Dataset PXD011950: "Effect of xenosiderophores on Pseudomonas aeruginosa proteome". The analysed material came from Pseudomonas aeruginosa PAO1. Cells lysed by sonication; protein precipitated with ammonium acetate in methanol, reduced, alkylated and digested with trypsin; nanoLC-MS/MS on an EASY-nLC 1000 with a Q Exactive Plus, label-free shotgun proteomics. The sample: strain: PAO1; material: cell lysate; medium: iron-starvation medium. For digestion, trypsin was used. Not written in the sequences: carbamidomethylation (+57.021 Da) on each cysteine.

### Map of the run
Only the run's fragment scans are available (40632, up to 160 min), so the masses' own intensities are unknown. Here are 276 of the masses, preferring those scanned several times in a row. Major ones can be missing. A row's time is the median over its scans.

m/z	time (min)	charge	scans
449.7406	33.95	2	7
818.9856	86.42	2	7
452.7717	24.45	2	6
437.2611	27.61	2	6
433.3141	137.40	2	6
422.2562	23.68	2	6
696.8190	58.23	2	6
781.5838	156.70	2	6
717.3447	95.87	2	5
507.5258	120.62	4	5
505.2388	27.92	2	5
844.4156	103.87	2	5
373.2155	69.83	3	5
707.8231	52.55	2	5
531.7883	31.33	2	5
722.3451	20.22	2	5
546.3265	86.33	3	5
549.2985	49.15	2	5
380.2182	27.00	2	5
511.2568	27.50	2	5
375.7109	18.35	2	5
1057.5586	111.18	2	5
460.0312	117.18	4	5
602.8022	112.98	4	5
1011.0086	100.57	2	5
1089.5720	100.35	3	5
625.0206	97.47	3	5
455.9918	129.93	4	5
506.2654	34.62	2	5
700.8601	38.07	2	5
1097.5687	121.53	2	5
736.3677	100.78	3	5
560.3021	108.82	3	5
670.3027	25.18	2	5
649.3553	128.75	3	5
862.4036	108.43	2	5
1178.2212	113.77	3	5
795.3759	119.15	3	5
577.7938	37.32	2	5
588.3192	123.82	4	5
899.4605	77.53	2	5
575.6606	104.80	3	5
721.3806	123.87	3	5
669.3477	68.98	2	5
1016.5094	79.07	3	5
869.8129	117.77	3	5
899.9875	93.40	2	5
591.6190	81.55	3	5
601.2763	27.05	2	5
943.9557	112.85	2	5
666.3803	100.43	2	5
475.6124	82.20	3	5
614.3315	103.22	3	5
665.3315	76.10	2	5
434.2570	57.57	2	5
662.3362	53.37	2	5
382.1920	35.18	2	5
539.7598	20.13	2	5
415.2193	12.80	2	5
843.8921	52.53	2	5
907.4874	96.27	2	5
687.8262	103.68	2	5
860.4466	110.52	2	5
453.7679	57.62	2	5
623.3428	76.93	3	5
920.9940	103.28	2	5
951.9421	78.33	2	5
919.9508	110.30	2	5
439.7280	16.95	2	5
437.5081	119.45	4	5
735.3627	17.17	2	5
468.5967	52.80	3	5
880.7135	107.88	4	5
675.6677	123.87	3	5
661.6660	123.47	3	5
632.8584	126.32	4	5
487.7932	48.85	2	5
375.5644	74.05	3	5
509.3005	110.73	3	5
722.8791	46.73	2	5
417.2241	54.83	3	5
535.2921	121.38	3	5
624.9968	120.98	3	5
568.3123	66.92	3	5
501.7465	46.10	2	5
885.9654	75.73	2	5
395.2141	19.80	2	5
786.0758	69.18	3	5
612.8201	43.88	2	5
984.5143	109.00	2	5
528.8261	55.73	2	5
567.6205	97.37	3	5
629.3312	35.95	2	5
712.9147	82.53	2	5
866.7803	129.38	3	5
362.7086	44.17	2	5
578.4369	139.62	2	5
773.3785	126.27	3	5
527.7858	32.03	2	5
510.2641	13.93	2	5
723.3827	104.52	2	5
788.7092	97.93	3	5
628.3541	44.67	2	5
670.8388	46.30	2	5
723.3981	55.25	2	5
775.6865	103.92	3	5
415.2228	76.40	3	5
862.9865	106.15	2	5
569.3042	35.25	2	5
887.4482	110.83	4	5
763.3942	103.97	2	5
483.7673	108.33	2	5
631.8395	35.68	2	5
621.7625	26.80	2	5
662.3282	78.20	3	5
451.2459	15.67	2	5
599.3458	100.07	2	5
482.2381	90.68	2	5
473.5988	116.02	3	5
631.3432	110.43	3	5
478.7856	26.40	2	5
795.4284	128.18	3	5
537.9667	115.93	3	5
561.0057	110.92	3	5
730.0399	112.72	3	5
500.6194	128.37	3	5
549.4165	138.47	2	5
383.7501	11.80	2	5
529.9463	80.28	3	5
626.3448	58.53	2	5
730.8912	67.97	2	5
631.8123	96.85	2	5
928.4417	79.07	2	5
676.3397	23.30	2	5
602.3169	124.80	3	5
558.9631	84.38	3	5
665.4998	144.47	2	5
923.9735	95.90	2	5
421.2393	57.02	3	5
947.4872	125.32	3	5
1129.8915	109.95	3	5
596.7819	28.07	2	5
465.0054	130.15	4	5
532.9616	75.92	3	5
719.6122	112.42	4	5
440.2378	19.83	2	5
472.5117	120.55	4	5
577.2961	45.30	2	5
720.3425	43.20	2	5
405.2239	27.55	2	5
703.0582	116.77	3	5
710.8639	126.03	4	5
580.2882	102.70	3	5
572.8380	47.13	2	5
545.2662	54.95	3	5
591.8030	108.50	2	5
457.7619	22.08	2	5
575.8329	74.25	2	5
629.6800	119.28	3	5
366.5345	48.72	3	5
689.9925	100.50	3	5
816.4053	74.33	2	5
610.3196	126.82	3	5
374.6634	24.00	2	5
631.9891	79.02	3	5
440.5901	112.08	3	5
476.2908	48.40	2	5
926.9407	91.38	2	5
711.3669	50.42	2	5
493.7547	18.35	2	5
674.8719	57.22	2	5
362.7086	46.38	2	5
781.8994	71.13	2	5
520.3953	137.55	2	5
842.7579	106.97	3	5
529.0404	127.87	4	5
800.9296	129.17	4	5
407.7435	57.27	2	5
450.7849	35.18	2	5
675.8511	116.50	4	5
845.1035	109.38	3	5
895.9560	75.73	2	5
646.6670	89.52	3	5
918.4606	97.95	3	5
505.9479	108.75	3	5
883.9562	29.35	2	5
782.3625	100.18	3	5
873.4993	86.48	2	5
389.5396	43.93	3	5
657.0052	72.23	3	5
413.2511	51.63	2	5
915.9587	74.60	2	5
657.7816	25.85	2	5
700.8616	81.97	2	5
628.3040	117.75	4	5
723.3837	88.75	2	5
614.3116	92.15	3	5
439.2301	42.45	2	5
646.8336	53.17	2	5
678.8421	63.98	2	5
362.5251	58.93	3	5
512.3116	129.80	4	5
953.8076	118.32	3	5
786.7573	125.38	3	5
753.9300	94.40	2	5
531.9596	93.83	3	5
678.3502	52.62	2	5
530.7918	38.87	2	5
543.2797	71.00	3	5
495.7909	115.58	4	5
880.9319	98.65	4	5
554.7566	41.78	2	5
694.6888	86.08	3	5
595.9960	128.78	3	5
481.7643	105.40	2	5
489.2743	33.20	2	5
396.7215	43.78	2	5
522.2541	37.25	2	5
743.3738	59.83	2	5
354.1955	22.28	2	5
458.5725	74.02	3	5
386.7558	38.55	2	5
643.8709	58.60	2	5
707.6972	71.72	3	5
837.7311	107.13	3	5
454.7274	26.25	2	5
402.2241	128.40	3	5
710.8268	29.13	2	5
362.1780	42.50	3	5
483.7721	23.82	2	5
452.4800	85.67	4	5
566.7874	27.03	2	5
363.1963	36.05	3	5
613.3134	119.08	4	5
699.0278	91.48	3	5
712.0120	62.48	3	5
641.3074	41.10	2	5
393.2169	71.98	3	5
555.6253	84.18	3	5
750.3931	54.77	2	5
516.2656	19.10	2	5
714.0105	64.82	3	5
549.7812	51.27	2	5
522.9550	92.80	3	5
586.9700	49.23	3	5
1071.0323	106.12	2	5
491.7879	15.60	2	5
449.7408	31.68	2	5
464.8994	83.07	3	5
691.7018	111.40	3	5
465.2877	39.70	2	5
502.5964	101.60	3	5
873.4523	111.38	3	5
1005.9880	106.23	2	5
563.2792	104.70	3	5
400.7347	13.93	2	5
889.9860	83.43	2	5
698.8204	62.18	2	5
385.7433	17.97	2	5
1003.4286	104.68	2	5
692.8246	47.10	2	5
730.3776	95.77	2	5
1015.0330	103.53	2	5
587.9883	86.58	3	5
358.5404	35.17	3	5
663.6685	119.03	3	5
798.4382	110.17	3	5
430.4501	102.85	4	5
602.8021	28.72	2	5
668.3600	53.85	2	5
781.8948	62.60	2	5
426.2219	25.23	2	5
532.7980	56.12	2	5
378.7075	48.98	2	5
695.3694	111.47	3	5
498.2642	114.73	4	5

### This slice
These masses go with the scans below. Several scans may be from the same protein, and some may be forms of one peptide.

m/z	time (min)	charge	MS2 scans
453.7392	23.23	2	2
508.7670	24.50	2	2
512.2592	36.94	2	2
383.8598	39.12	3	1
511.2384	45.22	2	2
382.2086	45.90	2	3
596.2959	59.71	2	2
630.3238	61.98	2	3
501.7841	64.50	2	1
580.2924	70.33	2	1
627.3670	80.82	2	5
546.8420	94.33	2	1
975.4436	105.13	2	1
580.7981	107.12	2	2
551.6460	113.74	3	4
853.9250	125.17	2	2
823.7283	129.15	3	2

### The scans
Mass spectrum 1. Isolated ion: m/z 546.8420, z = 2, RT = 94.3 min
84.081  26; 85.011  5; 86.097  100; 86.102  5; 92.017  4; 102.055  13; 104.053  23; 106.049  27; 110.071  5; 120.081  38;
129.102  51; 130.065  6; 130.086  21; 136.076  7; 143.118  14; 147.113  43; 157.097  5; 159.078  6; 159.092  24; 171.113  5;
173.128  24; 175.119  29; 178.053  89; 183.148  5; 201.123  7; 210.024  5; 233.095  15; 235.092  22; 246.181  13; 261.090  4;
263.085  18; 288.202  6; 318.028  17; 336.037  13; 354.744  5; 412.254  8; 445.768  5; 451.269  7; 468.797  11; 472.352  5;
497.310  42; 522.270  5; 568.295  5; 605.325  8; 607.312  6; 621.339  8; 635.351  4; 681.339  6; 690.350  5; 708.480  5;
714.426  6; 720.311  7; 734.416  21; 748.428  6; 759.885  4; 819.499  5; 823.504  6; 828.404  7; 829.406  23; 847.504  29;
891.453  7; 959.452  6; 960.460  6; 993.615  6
Peptide: VGLDHVLLVK, probability 0.99
Source protein: 2-methylcitrate dehydratase (prpD, Q9I5E6)
Matched peaks:
- y1, 147.113
- y2, 246.181
- y4, 472.352
- y6, 708.480
- y6 2+, 354.744
- y7, 823.504
- y7 2+, 412.254
- y8 2+, 468.797
- y9, 993.615
- y9 2+, 497.310
- b2, 157.097
- b5, 522.270
- b6, 621.339
- b7, 734.416
- b8, 847.504
- y1-NH3, 130.086
- a2, 129.102
- internal GL-CO, 143.118
- internal GL, 171.113
- imm. K-NH3, 84.081
- imm. L/I, 86.097
- imm. H, 110.071

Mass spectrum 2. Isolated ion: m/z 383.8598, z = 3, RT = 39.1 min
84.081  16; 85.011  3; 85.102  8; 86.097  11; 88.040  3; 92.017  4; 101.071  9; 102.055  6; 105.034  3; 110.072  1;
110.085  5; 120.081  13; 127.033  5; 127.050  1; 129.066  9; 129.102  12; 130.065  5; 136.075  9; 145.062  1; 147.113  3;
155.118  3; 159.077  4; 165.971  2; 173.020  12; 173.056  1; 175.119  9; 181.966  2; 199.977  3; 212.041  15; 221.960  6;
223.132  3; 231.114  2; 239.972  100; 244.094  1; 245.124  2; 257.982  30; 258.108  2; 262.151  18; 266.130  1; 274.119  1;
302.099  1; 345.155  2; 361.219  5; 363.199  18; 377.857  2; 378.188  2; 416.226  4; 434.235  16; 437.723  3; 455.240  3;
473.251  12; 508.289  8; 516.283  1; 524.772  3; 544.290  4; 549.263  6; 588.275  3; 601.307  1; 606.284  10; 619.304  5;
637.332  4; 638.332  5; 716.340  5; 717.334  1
Peptide: KSWAAGDATSR, probability 0.99
Source protein: 2-methylcitrate dehydratase (prpD, Q9I5E6)
Matched peaks:
- y1, 175.119
- y2, 262.151
- y3, 363.199
- y4, 434.235
- y5, 549.263
- y6, 606.284
- b4, 473.251
- b5, 544.290
- b6, 601.307
- b7, 716.340
- y2-NH3, 245.124
- y4-H2O, 416.226
- y5-H2O 2+, 266.130
- y6-H2O, 588.275
- b4-H2O, 455.240
- p-H2O 3+, 377.857
- p-NH3 3+, 378.188
- internal AGD, 244.094
- internal SWA, 345.155
- imm. K-NH3, 84.081
- imm. D, 88.040
Probably mixed in: GAEFVSR, 2+, precursor 383.20. Ions: b2 129.066, b3 258.108, y3 361.219, y4 508.289, y5 637.332

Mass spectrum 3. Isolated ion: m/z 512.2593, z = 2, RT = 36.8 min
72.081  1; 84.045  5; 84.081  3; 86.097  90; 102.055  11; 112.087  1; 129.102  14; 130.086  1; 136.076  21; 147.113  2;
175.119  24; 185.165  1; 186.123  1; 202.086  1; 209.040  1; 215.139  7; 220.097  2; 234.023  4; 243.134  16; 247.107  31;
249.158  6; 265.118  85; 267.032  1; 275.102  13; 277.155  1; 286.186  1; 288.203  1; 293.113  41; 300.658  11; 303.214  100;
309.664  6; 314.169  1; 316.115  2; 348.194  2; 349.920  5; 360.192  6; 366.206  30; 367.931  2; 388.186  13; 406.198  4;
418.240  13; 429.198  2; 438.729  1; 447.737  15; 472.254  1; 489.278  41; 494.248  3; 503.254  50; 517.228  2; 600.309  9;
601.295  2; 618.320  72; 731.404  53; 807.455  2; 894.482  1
Peptide: EYLEADKR, probability 0.99
Source protein: 2-methylcitrate dehydratase (prpD, Q9I5E6)
Matched peaks:
- y1, 175.119
- y2, 303.214
- y3, 418.240
- y4, 489.278
- y5, 618.320
- y5 2+, 309.664
- y6, 731.404
- y6 2+, 366.206
- y7 2+, 447.737
- b2, 293.113
- b3, 406.198
- y2-NH3, 286.186
- y4-NH3, 472.254
- y5-H2O, 600.309
- y5-NH3, 601.295
- y5-H2O 2+, 300.658
- y7-H2O 2+, 438.729
- b2-H2O, 275.102
- b3-H2O, 388.186
- b4-H2O, 517.228
- a1, 102.055
- a2, 265.118
- p-H2O 2+, 503.254
- internal LE-CO, 215.139
- internal LE, 243.134
- internal YL-CO, 249.158
- internal YL, 277.155
- internal LEA, 314.169
- internal EAD, 316.115
- internal LEAD, 429.198
- imm. E-H2O, 84.045
- imm. K-NH3, 84.081
- imm. L/I, 86.097
- imm. R-NH3, 112.087
- imm. Y, 136.076

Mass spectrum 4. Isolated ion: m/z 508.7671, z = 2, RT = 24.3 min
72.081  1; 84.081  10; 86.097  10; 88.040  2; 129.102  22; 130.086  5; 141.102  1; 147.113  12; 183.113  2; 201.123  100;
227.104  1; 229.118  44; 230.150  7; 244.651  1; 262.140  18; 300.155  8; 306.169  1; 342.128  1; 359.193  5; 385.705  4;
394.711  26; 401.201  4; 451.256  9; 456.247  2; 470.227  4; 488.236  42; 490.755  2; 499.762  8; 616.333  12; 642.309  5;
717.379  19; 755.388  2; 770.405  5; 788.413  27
Peptide: DLATKPEDK, probability 0.99
Source protein: 2-methylcitrate dehydratase (prpD, Q9I5E6)
Matched peaks:
- y1, 147.113
- y2, 262.140
- y4, 488.236
- y5, 616.333
- y6, 717.379
- y6 2+, 359.193
- y7, 788.413
- y7 2+, 394.711
- y8 2+, 451.256
- b2, 229.118
- b3, 300.155
- b4, 401.201
- b7, 755.388
- y1-H2O, 129.102
- y1-NH3, 130.086
- y4-H2O, 470.227
- y7-H2O, 770.405
- y7-H2O 2+, 385.705
- a1, 88.040
- a2, 201.123
- p-H2O 2+, 499.762
- internal PE, 227.104
- internal TK, 230.150
- internal PED, 342.128
- internal TKPE, 456.247
- imm. K-NH3, 84.081
- imm. L/I, 86.097

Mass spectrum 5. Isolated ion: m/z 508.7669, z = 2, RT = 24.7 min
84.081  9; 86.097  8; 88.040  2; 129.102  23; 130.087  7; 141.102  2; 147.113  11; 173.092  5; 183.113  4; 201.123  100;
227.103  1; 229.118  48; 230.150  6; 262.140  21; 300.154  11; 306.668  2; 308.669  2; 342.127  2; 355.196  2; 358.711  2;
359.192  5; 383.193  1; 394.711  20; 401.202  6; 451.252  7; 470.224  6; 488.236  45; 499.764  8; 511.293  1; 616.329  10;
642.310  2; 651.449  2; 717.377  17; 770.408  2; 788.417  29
The same precursor as scan 4 and at about the same time. The peaks in common include scan 4's y2, y4, y5, y6, y6 2+, y7, y7 2+ and y8 2+.
Peptide: DLATKPEDK, probability 0.99
Source protein: 2-methylcitrate dehydratase (prpD, Q9I5E6)
Matched peaks:
- y1, 147.113
- y2, 262.140
- y4, 488.236
- y5, 616.329
- y5 2+, 308.669
- y6, 717.377
- y6 2+, 359.192
- y7, 788.417
- y7 2+, 394.711
- y8 2+, 451.252
- b2, 229.118
- b3, 300.154
- b4, 401.202
- y1-H2O, 129.102
- y1-NH3, 130.087
- y4-H2O, 470.224
- y7-H2O, 770.408
- b4-H2O, 383.193
- b5-H2O, 511.293
- a1, 88.040
- a2, 201.123
- p-H2O 2+, 499.764
- internal AT, 173.092
- internal PE, 227.103
- internal TK, 230.150
- internal PED, 342.127
- internal KPE, 355.196
- imm. K-NH3, 84.081
- imm. L/I, 86.097

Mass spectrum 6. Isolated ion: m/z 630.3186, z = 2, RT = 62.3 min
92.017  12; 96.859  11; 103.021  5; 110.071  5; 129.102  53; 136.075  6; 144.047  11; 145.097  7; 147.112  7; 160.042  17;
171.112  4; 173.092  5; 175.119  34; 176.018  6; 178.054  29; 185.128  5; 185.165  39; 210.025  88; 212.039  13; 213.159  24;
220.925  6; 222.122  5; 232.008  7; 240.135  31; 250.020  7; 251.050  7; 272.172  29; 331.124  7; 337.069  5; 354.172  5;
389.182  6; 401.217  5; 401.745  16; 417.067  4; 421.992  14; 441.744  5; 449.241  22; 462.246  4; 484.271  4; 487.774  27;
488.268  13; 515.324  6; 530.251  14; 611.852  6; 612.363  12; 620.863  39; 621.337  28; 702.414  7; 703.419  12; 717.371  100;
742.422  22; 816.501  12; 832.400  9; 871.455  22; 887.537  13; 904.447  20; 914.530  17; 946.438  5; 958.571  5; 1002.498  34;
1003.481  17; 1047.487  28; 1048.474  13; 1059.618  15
Peptide: EKMEIVEEPR, probability 0.99
Source protein: 2-methylcitrate dehydratase (prpD, Q9I5E6)
Matched peaks:
- y1, 175.119
- y2, 272.172
- y3, 401.217
- y4, 530.251
- y6, 742.422
- y7, 871.455
- y8, 1002.498
- b3, 389.182
- b2-H2O, 240.135
Probably mixed in: VLTNDPGTGVMR, 2+, precursor 630.32. Ions: b2 213.159, y7 717.371, y8 832.400, y9 946.438, y10 1047.487

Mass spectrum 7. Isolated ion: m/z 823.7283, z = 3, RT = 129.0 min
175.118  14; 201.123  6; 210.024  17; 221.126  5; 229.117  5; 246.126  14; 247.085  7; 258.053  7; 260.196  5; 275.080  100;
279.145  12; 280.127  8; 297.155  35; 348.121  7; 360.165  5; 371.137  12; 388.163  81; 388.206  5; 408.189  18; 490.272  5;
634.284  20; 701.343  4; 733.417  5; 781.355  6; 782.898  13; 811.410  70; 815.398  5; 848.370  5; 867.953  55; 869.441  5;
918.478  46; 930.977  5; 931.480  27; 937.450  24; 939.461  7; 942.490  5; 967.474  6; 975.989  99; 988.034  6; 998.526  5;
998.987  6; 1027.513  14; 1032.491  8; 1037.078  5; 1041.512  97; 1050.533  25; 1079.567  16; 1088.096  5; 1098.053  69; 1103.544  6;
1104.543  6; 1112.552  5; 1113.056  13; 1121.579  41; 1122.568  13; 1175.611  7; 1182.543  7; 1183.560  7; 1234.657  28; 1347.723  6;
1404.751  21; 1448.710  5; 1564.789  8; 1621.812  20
Peptide: NCLMDTLGCGLLALRFPECTK, probability 0.99
Source protein: 2-methylcitrate dehydratase (prpD, Q9I5E6)
Matched peaks:
- y3, 408.189
- y5, 634.284
- y6, 781.355
- y7, 937.450
- y8, 1050.533
- y9, 1121.579
- y10, 1234.657
- y11, 1347.723
- y12, 1404.751
- y13, 1564.789
- y13 2+, 782.898
- y14, 1621.812
- y14 2+, 811.410
- y15 2+, 867.953
- y16 2+, 918.478
- y17 2+, 975.989
- y18 2+, 1041.512
- y19 2+, 1098.053
- b2, 275.080
- b3, 388.163
- b7, 848.370
- y9-NH3, 1104.543
- y17-NH3 2+, 967.474
- y18-H2O 2+, 1032.491
- b2-NH3, 258.053
- b3-NH3, 371.137
- a2, 247.085
- a3, 360.165
- internal MDT, 348.121

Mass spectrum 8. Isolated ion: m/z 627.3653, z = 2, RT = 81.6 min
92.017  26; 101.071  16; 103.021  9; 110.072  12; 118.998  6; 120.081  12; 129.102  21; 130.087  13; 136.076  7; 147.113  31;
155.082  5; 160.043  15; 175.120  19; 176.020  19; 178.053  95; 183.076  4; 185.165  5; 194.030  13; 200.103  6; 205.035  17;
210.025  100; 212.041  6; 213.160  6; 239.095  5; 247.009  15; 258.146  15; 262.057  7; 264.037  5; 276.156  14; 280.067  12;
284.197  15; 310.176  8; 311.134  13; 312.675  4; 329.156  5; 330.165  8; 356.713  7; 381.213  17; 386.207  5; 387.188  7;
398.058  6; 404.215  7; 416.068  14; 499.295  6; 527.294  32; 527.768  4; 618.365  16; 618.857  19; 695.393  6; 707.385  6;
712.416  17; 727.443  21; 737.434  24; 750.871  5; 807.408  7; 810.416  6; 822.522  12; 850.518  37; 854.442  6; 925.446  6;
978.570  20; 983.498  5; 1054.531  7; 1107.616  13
Peptide: RAEGIPLLQEK, probability 0.99
Source protein: 2-methylcitrate dehydratase (prpD, Q9I5E6)
Matched peaks:
- y1, 147.113
- y2, 276.156
- y3, 404.215
- y6, 727.443
- b5, 527.294
- b6 2+, 312.675
- b7, 737.434
- b8, 850.518
- b9, 978.570
- b10, 1107.616
- y1-H2O, 129.102
- y1-NH3, 130.087
- y2-H2O, 258.146
- y3-H2O, 386.207
- y3-NH3, 387.188
- y4-H2O, 499.295
- a8, 822.522
- p-H2O 2+, 618.365
- p-NH3 2+, 618.857
- imm. Q, 101.071

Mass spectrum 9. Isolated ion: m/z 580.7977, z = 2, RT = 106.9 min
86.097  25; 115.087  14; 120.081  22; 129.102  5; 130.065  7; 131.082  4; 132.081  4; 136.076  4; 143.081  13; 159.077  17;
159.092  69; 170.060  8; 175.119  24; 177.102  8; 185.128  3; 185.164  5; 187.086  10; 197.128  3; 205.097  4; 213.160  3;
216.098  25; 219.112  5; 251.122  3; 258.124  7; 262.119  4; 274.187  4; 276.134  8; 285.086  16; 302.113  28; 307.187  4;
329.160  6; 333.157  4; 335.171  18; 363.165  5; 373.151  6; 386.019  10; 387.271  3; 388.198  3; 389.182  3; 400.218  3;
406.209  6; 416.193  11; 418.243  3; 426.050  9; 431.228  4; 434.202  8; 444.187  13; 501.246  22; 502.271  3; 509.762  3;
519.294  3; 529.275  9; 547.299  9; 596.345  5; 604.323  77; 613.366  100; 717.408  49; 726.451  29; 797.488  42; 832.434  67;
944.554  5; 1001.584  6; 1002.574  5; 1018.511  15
Peptide: AAWDIGCIVR, probability 0.99
Source protein: 2-methylcitrate dehydratase (prpD, Q9I5E6)
Matched peaks:
- y1, 175.119
- y2, 274.187
- y3, 387.271
- y4, 547.299
- y5, 604.323
- y6, 717.408
- y7, 832.434
- y8, 1018.511
- y8 2+, 509.762
- b2, 143.081
- b3, 329.160
- b4, 444.187
- y8-NH3 2+, 501.246
- a2, 115.087
- a4, 416.193
- internal IV-CO, 185.164
- internal IV, 213.160
- internal AW, 258.124
- internal WD, 302.113
- internal AWD, 373.151
- imm. L/I, 86.097
- imm. W, 159.092

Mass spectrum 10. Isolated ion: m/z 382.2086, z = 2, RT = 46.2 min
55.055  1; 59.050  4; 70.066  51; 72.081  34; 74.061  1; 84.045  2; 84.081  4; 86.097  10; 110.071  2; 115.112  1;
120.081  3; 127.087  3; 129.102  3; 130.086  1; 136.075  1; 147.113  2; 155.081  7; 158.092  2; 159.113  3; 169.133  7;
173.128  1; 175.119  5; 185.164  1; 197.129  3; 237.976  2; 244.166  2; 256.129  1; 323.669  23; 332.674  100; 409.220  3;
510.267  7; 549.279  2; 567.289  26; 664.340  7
Peptide: VPGTSFR, probability 0.99
Source protein: 2-methylcitrate dehydratase (prpD, Q9I5E6)
Matched peaks:
- y1, 175.119
- y3, 409.220
- y4, 510.267
- y5, 567.289
- y6, 664.340
- y6 2+, 332.674
- b2, 197.129
- y1-NH3, 158.092
- y5-H2O, 549.279
- y6-H2O 2+, 323.669
- a2, 169.133
- internal PG-CO, 127.087
- internal PG, 155.081
- internal PGT, 256.129
- imm. P, 70.066
- imm. V, 72.081
- imm. T, 74.061
- imm. F, 120.081

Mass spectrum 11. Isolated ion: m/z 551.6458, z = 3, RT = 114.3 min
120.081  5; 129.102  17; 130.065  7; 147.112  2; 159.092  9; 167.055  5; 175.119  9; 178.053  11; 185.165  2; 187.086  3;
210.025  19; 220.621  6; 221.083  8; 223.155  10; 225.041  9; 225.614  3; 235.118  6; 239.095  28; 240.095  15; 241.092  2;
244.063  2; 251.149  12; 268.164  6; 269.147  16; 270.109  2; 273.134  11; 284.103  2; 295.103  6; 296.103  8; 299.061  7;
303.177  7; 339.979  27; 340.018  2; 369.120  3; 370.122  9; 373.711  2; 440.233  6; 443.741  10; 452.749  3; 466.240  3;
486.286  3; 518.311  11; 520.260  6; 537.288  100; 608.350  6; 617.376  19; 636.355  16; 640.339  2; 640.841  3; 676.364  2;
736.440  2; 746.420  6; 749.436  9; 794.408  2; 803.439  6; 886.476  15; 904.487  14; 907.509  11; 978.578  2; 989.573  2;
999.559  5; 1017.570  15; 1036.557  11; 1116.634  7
Peptide: HLGPLVEGTLVPHGAR, probability 0.99
Source protein: 2-methylcitrate dehydratase (prpD, Q9I5E6)
Matched peaks:
- y1, 175.119
- y3, 303.177
- y4, 440.233
- y4 2+, 220.621
- y5, 537.288
- y5 2+, 269.147
- y6, 636.355
- y7, 749.436
- y9, 907.509
- y10, 1036.557
- b2, 251.149
- b5, 518.311
- b6, 617.376
- b7, 746.420
- b7 2+, 373.711
- b8, 803.439
- b9, 904.487
- b9 2+, 452.749
- b10, 1017.570
- b11, 1116.634
- y5-NH3, 520.260
- b9-H2O, 886.476
- b9-H2O 2+, 443.741
- b10-H2O, 999.559
- a2, 223.155
- a10, 989.573
- internal PH, 235.118
- internal LGP, 268.164

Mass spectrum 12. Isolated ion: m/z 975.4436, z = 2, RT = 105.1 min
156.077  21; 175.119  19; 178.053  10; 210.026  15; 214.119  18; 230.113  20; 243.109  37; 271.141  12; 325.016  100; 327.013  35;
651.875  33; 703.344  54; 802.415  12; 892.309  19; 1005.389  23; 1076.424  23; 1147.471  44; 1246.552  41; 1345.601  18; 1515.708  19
Peptide: SAAMDKVVAALCGSSEESH as its M+1 isotope, probability 0.99
Source protein: UDP-N-acetylmuramoyl-tripeptide--D-alanyl-D-alanine ligase (murF, Q9HVZ7)
Matched peaks:
- y1, 156.077
- y2, 243.109
- y8, 892.309
- y9, 1005.389
- y10, 1076.424
- y11, 1147.471
- y12, 1246.552
- y13, 1345.601
- b3, 230.113
- b7, 703.344
- b8, 802.415

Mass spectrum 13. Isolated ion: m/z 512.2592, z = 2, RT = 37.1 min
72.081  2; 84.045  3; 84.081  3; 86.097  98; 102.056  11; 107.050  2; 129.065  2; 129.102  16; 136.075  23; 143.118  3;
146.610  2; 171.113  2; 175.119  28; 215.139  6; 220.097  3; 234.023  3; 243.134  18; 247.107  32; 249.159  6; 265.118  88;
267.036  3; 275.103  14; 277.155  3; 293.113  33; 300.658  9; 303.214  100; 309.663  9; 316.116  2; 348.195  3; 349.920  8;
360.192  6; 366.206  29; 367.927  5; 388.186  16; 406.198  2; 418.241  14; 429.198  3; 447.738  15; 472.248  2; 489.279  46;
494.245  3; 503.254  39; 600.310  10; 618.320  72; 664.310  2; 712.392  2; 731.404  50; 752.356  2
Same precursor as scan 3 and at about the same time. The peaks in common include scan 3's y2, y3, y4, y5, y5 2+, y6, y6 2+ and y7 2+.
Peptide: EYLEADKR, probability 0.99
Source protein: 2-methylcitrate dehydratase (prpD, Q9I5E6)
Matched peaks:
- y1, 175.119
- y2, 303.214
- y3, 418.241
- y4, 489.279
- y5, 618.320
- y5 2+, 309.663
- y6, 731.404
- y6 2+, 366.206
- y7 2+, 447.738
- b2, 293.113
- b3, 406.198
- y4-NH3, 472.248
- y5-H2O, 600.310
- y5-H2O 2+, 300.658
- b2-H2O, 275.103
- b3-H2O, 388.186
- a1, 102.056
- a2, 265.118
- p-H2O 2+, 503.254
- internal LE-CO, 215.139
- internal LE, 243.134
- internal YL-CO, 249.159
- internal YL, 277.155
- internal EAD, 316.116
- internal LEAD, 429.198
- imm. E-H2O, 84.045
- imm. K-NH3, 84.081
- imm. L/I, 86.097
- imm. Y, 136.075

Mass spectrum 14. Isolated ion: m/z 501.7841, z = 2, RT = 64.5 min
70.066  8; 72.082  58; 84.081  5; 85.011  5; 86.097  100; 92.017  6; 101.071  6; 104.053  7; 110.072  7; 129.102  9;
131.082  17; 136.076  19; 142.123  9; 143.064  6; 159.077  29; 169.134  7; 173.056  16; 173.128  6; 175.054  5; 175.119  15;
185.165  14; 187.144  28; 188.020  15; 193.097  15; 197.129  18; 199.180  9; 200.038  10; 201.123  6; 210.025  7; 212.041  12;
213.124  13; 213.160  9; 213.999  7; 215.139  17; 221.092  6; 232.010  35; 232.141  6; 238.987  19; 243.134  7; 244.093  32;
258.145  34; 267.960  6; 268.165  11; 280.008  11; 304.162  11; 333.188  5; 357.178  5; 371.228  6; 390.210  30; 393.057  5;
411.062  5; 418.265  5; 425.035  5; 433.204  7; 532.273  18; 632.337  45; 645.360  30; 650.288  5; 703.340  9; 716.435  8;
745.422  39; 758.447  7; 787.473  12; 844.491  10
Peptide: SAVIELGASR, probability 0.99
Source protein: UDP-N-acetylmuramoyl-tripeptide--D-alanyl-D-alanine ligase (murF, Q9HVZ7)
Matched peaks:
- y1, 175.119
- y3, 333.188
- y4, 390.210
- y6, 632.337
- y7, 745.422
- y8, 844.491
- b2, 159.077
- b3, 258.145
- b4, 371.228
- a2, 131.082
- internal VI-CO, 185.165
- internal VI, 213.160
- internal IE-CO, 215.139
- internal IE, 243.134
- imm. V, 72.082
- imm. L/I, 86.097

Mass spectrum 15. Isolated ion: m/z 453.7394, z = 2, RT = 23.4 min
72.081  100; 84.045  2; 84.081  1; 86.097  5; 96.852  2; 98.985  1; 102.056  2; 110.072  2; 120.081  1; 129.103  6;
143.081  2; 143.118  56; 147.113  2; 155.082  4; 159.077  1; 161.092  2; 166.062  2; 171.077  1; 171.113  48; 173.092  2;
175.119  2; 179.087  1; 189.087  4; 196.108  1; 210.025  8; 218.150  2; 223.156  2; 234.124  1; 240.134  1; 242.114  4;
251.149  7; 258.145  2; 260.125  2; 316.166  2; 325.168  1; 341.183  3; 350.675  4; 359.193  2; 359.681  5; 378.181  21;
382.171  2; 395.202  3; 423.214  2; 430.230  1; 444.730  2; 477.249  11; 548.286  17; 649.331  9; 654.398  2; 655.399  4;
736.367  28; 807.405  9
Peptide: VASTAVCAK, probability 0.99
Source protein: 2-methylcitrate dehydratase (prpD, Q9I5E6)
Matched peaks:
- y1, 147.113
- y2, 218.150
- y3, 378.181
- y4, 477.249
- y5, 548.286
- y6, 649.331
- y6 2+, 325.168
- y7, 736.367
- y8, 807.405
- b2, 171.113
- b3, 258.145
- b4, 359.193
- b5, 430.230
- y1-H2O, 129.103
- y6-H2O 2+, 316.166
- y7-H2O 2+, 359.681
- y8-H2O 2+, 395.202
- b3-H2O, 240.134
- b4-H2O, 341.183
- a2, 143.118
- p-H2O 2+, 444.730
- internal TA-H2O, 155.082
- internal AS, 159.077
- internal ST-CO, 161.092
- internal ST-H2O, 171.077
- internal TA, 173.092
- internal ST, 189.087
- internal AST-H2O, 242.114
- internal AST, 260.125
- imm. V, 72.081
- imm. K-NH3, 84.081

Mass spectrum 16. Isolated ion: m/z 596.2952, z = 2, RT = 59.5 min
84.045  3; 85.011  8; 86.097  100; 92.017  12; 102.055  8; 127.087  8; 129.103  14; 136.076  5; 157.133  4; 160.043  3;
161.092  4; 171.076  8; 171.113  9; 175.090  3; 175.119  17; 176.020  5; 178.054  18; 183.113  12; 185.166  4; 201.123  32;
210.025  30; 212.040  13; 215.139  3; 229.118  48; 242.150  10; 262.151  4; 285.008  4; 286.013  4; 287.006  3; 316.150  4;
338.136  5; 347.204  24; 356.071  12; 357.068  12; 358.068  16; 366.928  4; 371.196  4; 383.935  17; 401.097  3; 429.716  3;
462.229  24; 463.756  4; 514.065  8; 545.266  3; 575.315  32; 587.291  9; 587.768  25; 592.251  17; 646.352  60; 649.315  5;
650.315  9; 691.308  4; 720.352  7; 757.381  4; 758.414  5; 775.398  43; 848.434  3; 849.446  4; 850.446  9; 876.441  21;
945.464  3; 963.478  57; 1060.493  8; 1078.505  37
Peptide: IDSTEALDTAR, probability 0.99
Source protein: 2-methylcitrate dehydratase (prpD, Q9I5E6)
Matched peaks:
- y1, 175.119
- y3, 347.204
- y4, 462.229
- y5, 575.315
- y6, 646.352
- y7, 775.398
- y8, 876.441
- y9, 963.478
- y10, 1078.505
- b2, 229.118
- b3, 316.150
- y7-H2O, 757.381
- y8-H2O 2+, 429.716
- y9-H2O, 945.464
- y10-H2O, 1060.493
- a2, 201.123
- p-H2O 2+, 587.291
- imm. E-H2O, 84.045
- imm. L/I, 86.097
- imm. E, 102.055

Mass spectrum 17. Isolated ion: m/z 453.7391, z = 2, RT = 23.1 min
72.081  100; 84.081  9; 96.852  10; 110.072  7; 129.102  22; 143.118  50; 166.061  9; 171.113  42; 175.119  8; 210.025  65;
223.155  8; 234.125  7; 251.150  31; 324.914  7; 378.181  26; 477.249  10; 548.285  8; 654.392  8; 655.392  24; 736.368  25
The same precursor as scan 15 and at about the same time. Recurring here: scan 15's b2, y3, y4, y5 and y7.
Peptide: VASTAVCAK, probability 0.99
Source protein: 2-methylcitrate dehydratase (prpD, Q9I5E6)
Matched peaks:
- y3, 378.181
- y4, 477.249
- y5, 548.285
- y7, 736.368
- b2, 171.113
- y1-H2O, 129.102
- a2, 143.118
- imm. V, 72.081
- imm. K-NH3, 84.081

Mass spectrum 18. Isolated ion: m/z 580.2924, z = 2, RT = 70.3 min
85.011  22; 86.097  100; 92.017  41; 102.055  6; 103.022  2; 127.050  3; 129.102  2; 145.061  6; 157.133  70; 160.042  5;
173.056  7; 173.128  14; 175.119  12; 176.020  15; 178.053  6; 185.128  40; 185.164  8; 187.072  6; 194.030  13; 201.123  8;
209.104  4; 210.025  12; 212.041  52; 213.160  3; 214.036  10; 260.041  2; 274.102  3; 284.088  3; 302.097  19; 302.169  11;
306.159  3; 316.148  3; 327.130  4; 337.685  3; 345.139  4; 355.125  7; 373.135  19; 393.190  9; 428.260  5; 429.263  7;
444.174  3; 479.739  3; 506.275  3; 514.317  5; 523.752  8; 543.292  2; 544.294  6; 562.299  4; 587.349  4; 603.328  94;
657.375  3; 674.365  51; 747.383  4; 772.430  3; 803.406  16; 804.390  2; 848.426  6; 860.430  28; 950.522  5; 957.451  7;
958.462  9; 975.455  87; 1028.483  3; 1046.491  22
Peptide: LAN[Deamidated]GEAPLSMR, probability 0.99
Source protein: 2-methylcitrate dehydratase (prpD, Q9I5E6)
Matched peaks:
- y1, 175.119
- y2, 306.159
- y3, 393.190
- y4, 506.275
- y5, 603.328
- y5 2+, 302.169
- y6, 674.365
- y6 2+, 337.685
- y7, 803.406
- y8, 860.430
- y9, 975.455
- y10, 1046.491
- y10 2+, 523.752
- b2, 185.128
- y9-H2O, 957.451
- y10-H2O, 1028.483
- a2, 157.133
- internal N[Deamidated]G-CO, 145.061
- internal N[Deamidated]G, 173.056
- internal LS-CO, 173.128
- internal AN[Deamidated], 187.072
- internal LS, 201.123
- internal N[Deamidated]GE-H2O, 284.088
- internal N[Deamidated]GE, 302.097
- internal AN[Deamidated]GE, 373.135
- imm. L/I, 86.097
- imm. E, 102.055

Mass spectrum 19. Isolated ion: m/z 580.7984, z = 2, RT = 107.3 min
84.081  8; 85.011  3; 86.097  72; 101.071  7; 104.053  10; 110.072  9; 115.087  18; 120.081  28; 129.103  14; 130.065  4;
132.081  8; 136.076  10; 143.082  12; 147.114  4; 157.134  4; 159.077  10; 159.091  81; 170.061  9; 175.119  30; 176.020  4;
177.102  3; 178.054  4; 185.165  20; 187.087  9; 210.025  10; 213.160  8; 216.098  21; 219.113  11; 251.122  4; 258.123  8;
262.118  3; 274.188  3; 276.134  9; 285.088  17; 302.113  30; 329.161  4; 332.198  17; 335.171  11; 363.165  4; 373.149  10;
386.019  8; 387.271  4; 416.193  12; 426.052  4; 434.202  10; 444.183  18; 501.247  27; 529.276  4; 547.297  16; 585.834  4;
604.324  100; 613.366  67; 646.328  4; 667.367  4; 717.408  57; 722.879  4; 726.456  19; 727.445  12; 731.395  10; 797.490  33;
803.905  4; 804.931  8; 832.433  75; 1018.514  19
Same precursor as scan 9 and at about the same time. Shared peaks include scan 9's y1, y2, y3, y4, y5, y6, y7 and y8.
Peptide: AAWDIGCIVR, probability 0.99
Source protein: 2-methylcitrate dehydratase (prpD, Q9I5E6)
Matched peaks:
- y1, 175.119
- y2, 274.188
- y3, 387.271
- y4, 547.297
- y5, 604.324
- y6, 717.408
- y7, 832.433
- y8, 1018.514
- b2, 143.082
- b3, 329.161
- b4, 444.183
- y8-NH3 2+, 501.247
- a2, 115.087
- a4, 416.193
- internal IV-CO, 185.165
- internal IV, 213.160
- internal AW, 258.123
- internal WD, 302.113
- internal AWD, 373.149
- imm. L/I, 86.097
- imm. W, 159.091

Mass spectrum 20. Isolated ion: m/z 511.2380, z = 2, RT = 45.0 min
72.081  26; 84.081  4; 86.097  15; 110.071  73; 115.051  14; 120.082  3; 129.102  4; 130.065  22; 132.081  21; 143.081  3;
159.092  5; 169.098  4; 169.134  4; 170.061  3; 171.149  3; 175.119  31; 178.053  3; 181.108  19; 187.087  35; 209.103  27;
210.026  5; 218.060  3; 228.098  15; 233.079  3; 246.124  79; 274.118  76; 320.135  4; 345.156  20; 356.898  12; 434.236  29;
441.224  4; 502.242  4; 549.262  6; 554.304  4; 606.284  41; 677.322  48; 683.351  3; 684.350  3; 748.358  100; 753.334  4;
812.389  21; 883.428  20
Compared with scan 2, the neutral mass is about 128.10 Da lighter. The peaks in common include that scan's y1, y4, y5 and y6. Shifted by that mass: scan 2's b4 to 345.156 (b3 here).
Peptide: SWAAGDATSR, probability 0.99
Source protein: 2-methylcitrate dehydratase (prpD, Q9I5E6)
Matched peaks:
- y1, 175.119
- y4, 434.236
- y5, 549.262
- y6, 606.284
- y7, 677.322
- y8, 748.358
- b2, 274.118
- b3, 345.156
- a2, 246.124
- internal AA, 143.081
- imm. W, 159.092
Probably mixed in: HAEELHER, 2+, precursor 510.75. Ions: b2 209.103, y3 441.224, y4 554.304, y5 683.351, y6 812.389, y7 883.428

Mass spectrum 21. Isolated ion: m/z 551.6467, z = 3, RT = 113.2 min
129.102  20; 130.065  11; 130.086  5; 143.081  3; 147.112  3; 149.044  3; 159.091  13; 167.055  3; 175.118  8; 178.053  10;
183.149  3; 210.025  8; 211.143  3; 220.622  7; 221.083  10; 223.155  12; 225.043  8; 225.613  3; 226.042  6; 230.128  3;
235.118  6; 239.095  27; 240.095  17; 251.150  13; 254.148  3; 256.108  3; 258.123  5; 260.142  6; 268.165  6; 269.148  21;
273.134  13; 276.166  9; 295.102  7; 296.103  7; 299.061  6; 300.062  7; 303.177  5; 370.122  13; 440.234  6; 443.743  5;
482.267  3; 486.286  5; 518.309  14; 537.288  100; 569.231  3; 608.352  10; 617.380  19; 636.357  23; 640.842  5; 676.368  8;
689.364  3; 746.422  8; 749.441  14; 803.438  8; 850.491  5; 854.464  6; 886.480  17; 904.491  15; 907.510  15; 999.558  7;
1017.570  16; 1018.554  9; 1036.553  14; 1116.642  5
Same precursor as scan 11. The peaks in common include that scan's y4, y4 2+, y5, y5 2+, y6, y7, y9 and y10.
Peptide: HLGPLVEGTLVPHGAR, probability 0.99
Source protein: 2-methylcitrate dehydratase (prpD, Q9I5E6)
Matched peaks:
- y1, 175.118
- y3, 303.177
- y4, 440.234
- y4 2+, 220.622
- y5, 537.288
- y5 2+, 269.148
- y6, 636.357
- y7, 749.441
- y8, 850.491
- y9, 907.510
- y10, 1036.553
- b2, 251.150
- b5, 518.309
- b6, 617.380
- b7, 746.422
- b8, 803.438
- b9, 904.491
- b10, 1017.570
- b11, 1116.642
- b9-H2O, 886.480
- b9-H2O 2+, 443.743
- b10-H2O, 999.558
- a2, 223.155
- internal PL-CO, 183.149
- internal PL, 211.143
- internal PH, 235.118
- internal LGP, 268.165

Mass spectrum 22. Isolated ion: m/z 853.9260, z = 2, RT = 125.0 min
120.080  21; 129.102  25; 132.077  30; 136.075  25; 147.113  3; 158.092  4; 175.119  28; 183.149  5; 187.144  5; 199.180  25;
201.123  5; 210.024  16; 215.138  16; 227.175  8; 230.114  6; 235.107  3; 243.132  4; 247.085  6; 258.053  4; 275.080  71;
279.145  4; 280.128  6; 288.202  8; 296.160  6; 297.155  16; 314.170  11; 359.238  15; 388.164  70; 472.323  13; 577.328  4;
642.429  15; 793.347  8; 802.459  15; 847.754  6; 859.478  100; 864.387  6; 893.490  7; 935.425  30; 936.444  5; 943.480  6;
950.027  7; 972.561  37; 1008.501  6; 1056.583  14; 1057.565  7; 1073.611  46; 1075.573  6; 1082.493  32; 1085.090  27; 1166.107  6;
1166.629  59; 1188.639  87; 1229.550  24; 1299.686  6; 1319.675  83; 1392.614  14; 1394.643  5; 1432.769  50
Relative to scan 7, the neutral mass is about 762.33 Da lighter. Shared peaks include scan 7's b2 and b3. Shifted by that mass: scan 7's y7 to 175.119 (y1 here), y8 to 288.202 (y2 here), y10 to 472.323 (y4 here), y12 to 642.429 (y6 here), y13 to 802.459 (y7 here).
Peptide: NCLMDTLGCGLLALR, probability 0.99
Source protein: 2-methylcitrate dehydratase (prpD, Q9I5E6)
Matched peaks:
- y1, 175.119
- y2, 288.202
- y3, 359.238
- y4, 472.323
- y6, 642.429
- y7, 802.459
- y8, 859.478
- y9, 972.561
- y10, 1073.611
- y11, 1188.639
- y12, 1319.675
- y13, 1432.769
- b2, 275.080
- b3, 388.164
- y1-NH3, 158.092
- y10-NH3, 1056.583
- b2-NH3, 258.053
- a2, 247.085
- internal TL-CO, 187.144
- internal LL-CO, 199.180
- internal TL, 215.138
- internal LL, 227.175

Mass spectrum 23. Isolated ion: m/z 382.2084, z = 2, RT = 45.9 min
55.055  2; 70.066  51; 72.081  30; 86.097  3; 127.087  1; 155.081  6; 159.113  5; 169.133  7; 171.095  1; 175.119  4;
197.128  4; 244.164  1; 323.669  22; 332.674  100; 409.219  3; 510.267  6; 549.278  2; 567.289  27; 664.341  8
Same precursor as scan 10 and at about the same time. Shared peaks include that scan's b2, y1, y3, y4, y5, y6 and y6 2+.
Peptide: VPGTSFR, probability 0.99
Source protein: 2-methylcitrate dehydratase (prpD, Q9I5E6)
Matched peaks:
- y1, 175.119
- y3, 409.219
- y4, 510.267
- y5, 567.289
- y6, 664.341
- y6 2+, 332.674
- b2, 197.128
- y5-H2O, 549.278
- y6-H2O 2+, 323.669
- a2, 169.133
- internal PG-CO, 127.087
- internal PG, 155.081
- imm. P, 70.066
- imm. V, 72.081

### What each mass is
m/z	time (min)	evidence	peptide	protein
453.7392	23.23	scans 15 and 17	VASTAVCAK	prpD
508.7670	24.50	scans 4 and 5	DLATKPEDK	prpD
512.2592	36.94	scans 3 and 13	EYLEADKR	prpD
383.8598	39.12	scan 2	KSWAAGDATSR	prpD
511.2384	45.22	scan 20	SWAAGDATSR	prpD
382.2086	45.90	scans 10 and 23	VPGTSFR	prpD
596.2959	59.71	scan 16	IDSTEALDTAR	prpD
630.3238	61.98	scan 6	EKMEIVEEPR	prpD
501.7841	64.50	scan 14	SAVIELGASR	murF
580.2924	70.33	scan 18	LAN[Deamidated]GEAPLSMR	prpD
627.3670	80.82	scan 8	RAEGIPLLQEK	prpD
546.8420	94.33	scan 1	VGLDHVLLVK	prpD
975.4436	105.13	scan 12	SAAMDKVVAALCGSSEESH as its M+1 isotope	murF
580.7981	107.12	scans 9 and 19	AAWDIGCIVR	prpD
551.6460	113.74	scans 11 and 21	HLGPLVEGTLVPHGAR	prpD
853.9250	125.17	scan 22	NCLMDTLGCGLLALR	prpD
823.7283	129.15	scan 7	NCLMDTLGCGLLALRFPECTK	prpD

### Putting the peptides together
- Scans 1, 2, 3, 4, 5, 6, 7, 8, 9, 10, 11, 13, 15, 16, 17, 18, 19, 20, 21, 22 and 23: 15 peptides of 2-methylcitrate dehydratase (prpD, Q9I5E6). These scans cover residues 29-83, 89-98, 133-143, 168-186, 222-232, 269-277, 392-401, 405-412 and 443-453 of its 494 residues.
- Scans 12 and 14: 2 peptides of UDP-N-acetylmuramoyl-tripeptide--D-alanyl-D-alanine ligase (murF, Q9HVZ7). These scans cover residues 160-169 and 440-458 of its 458 residues.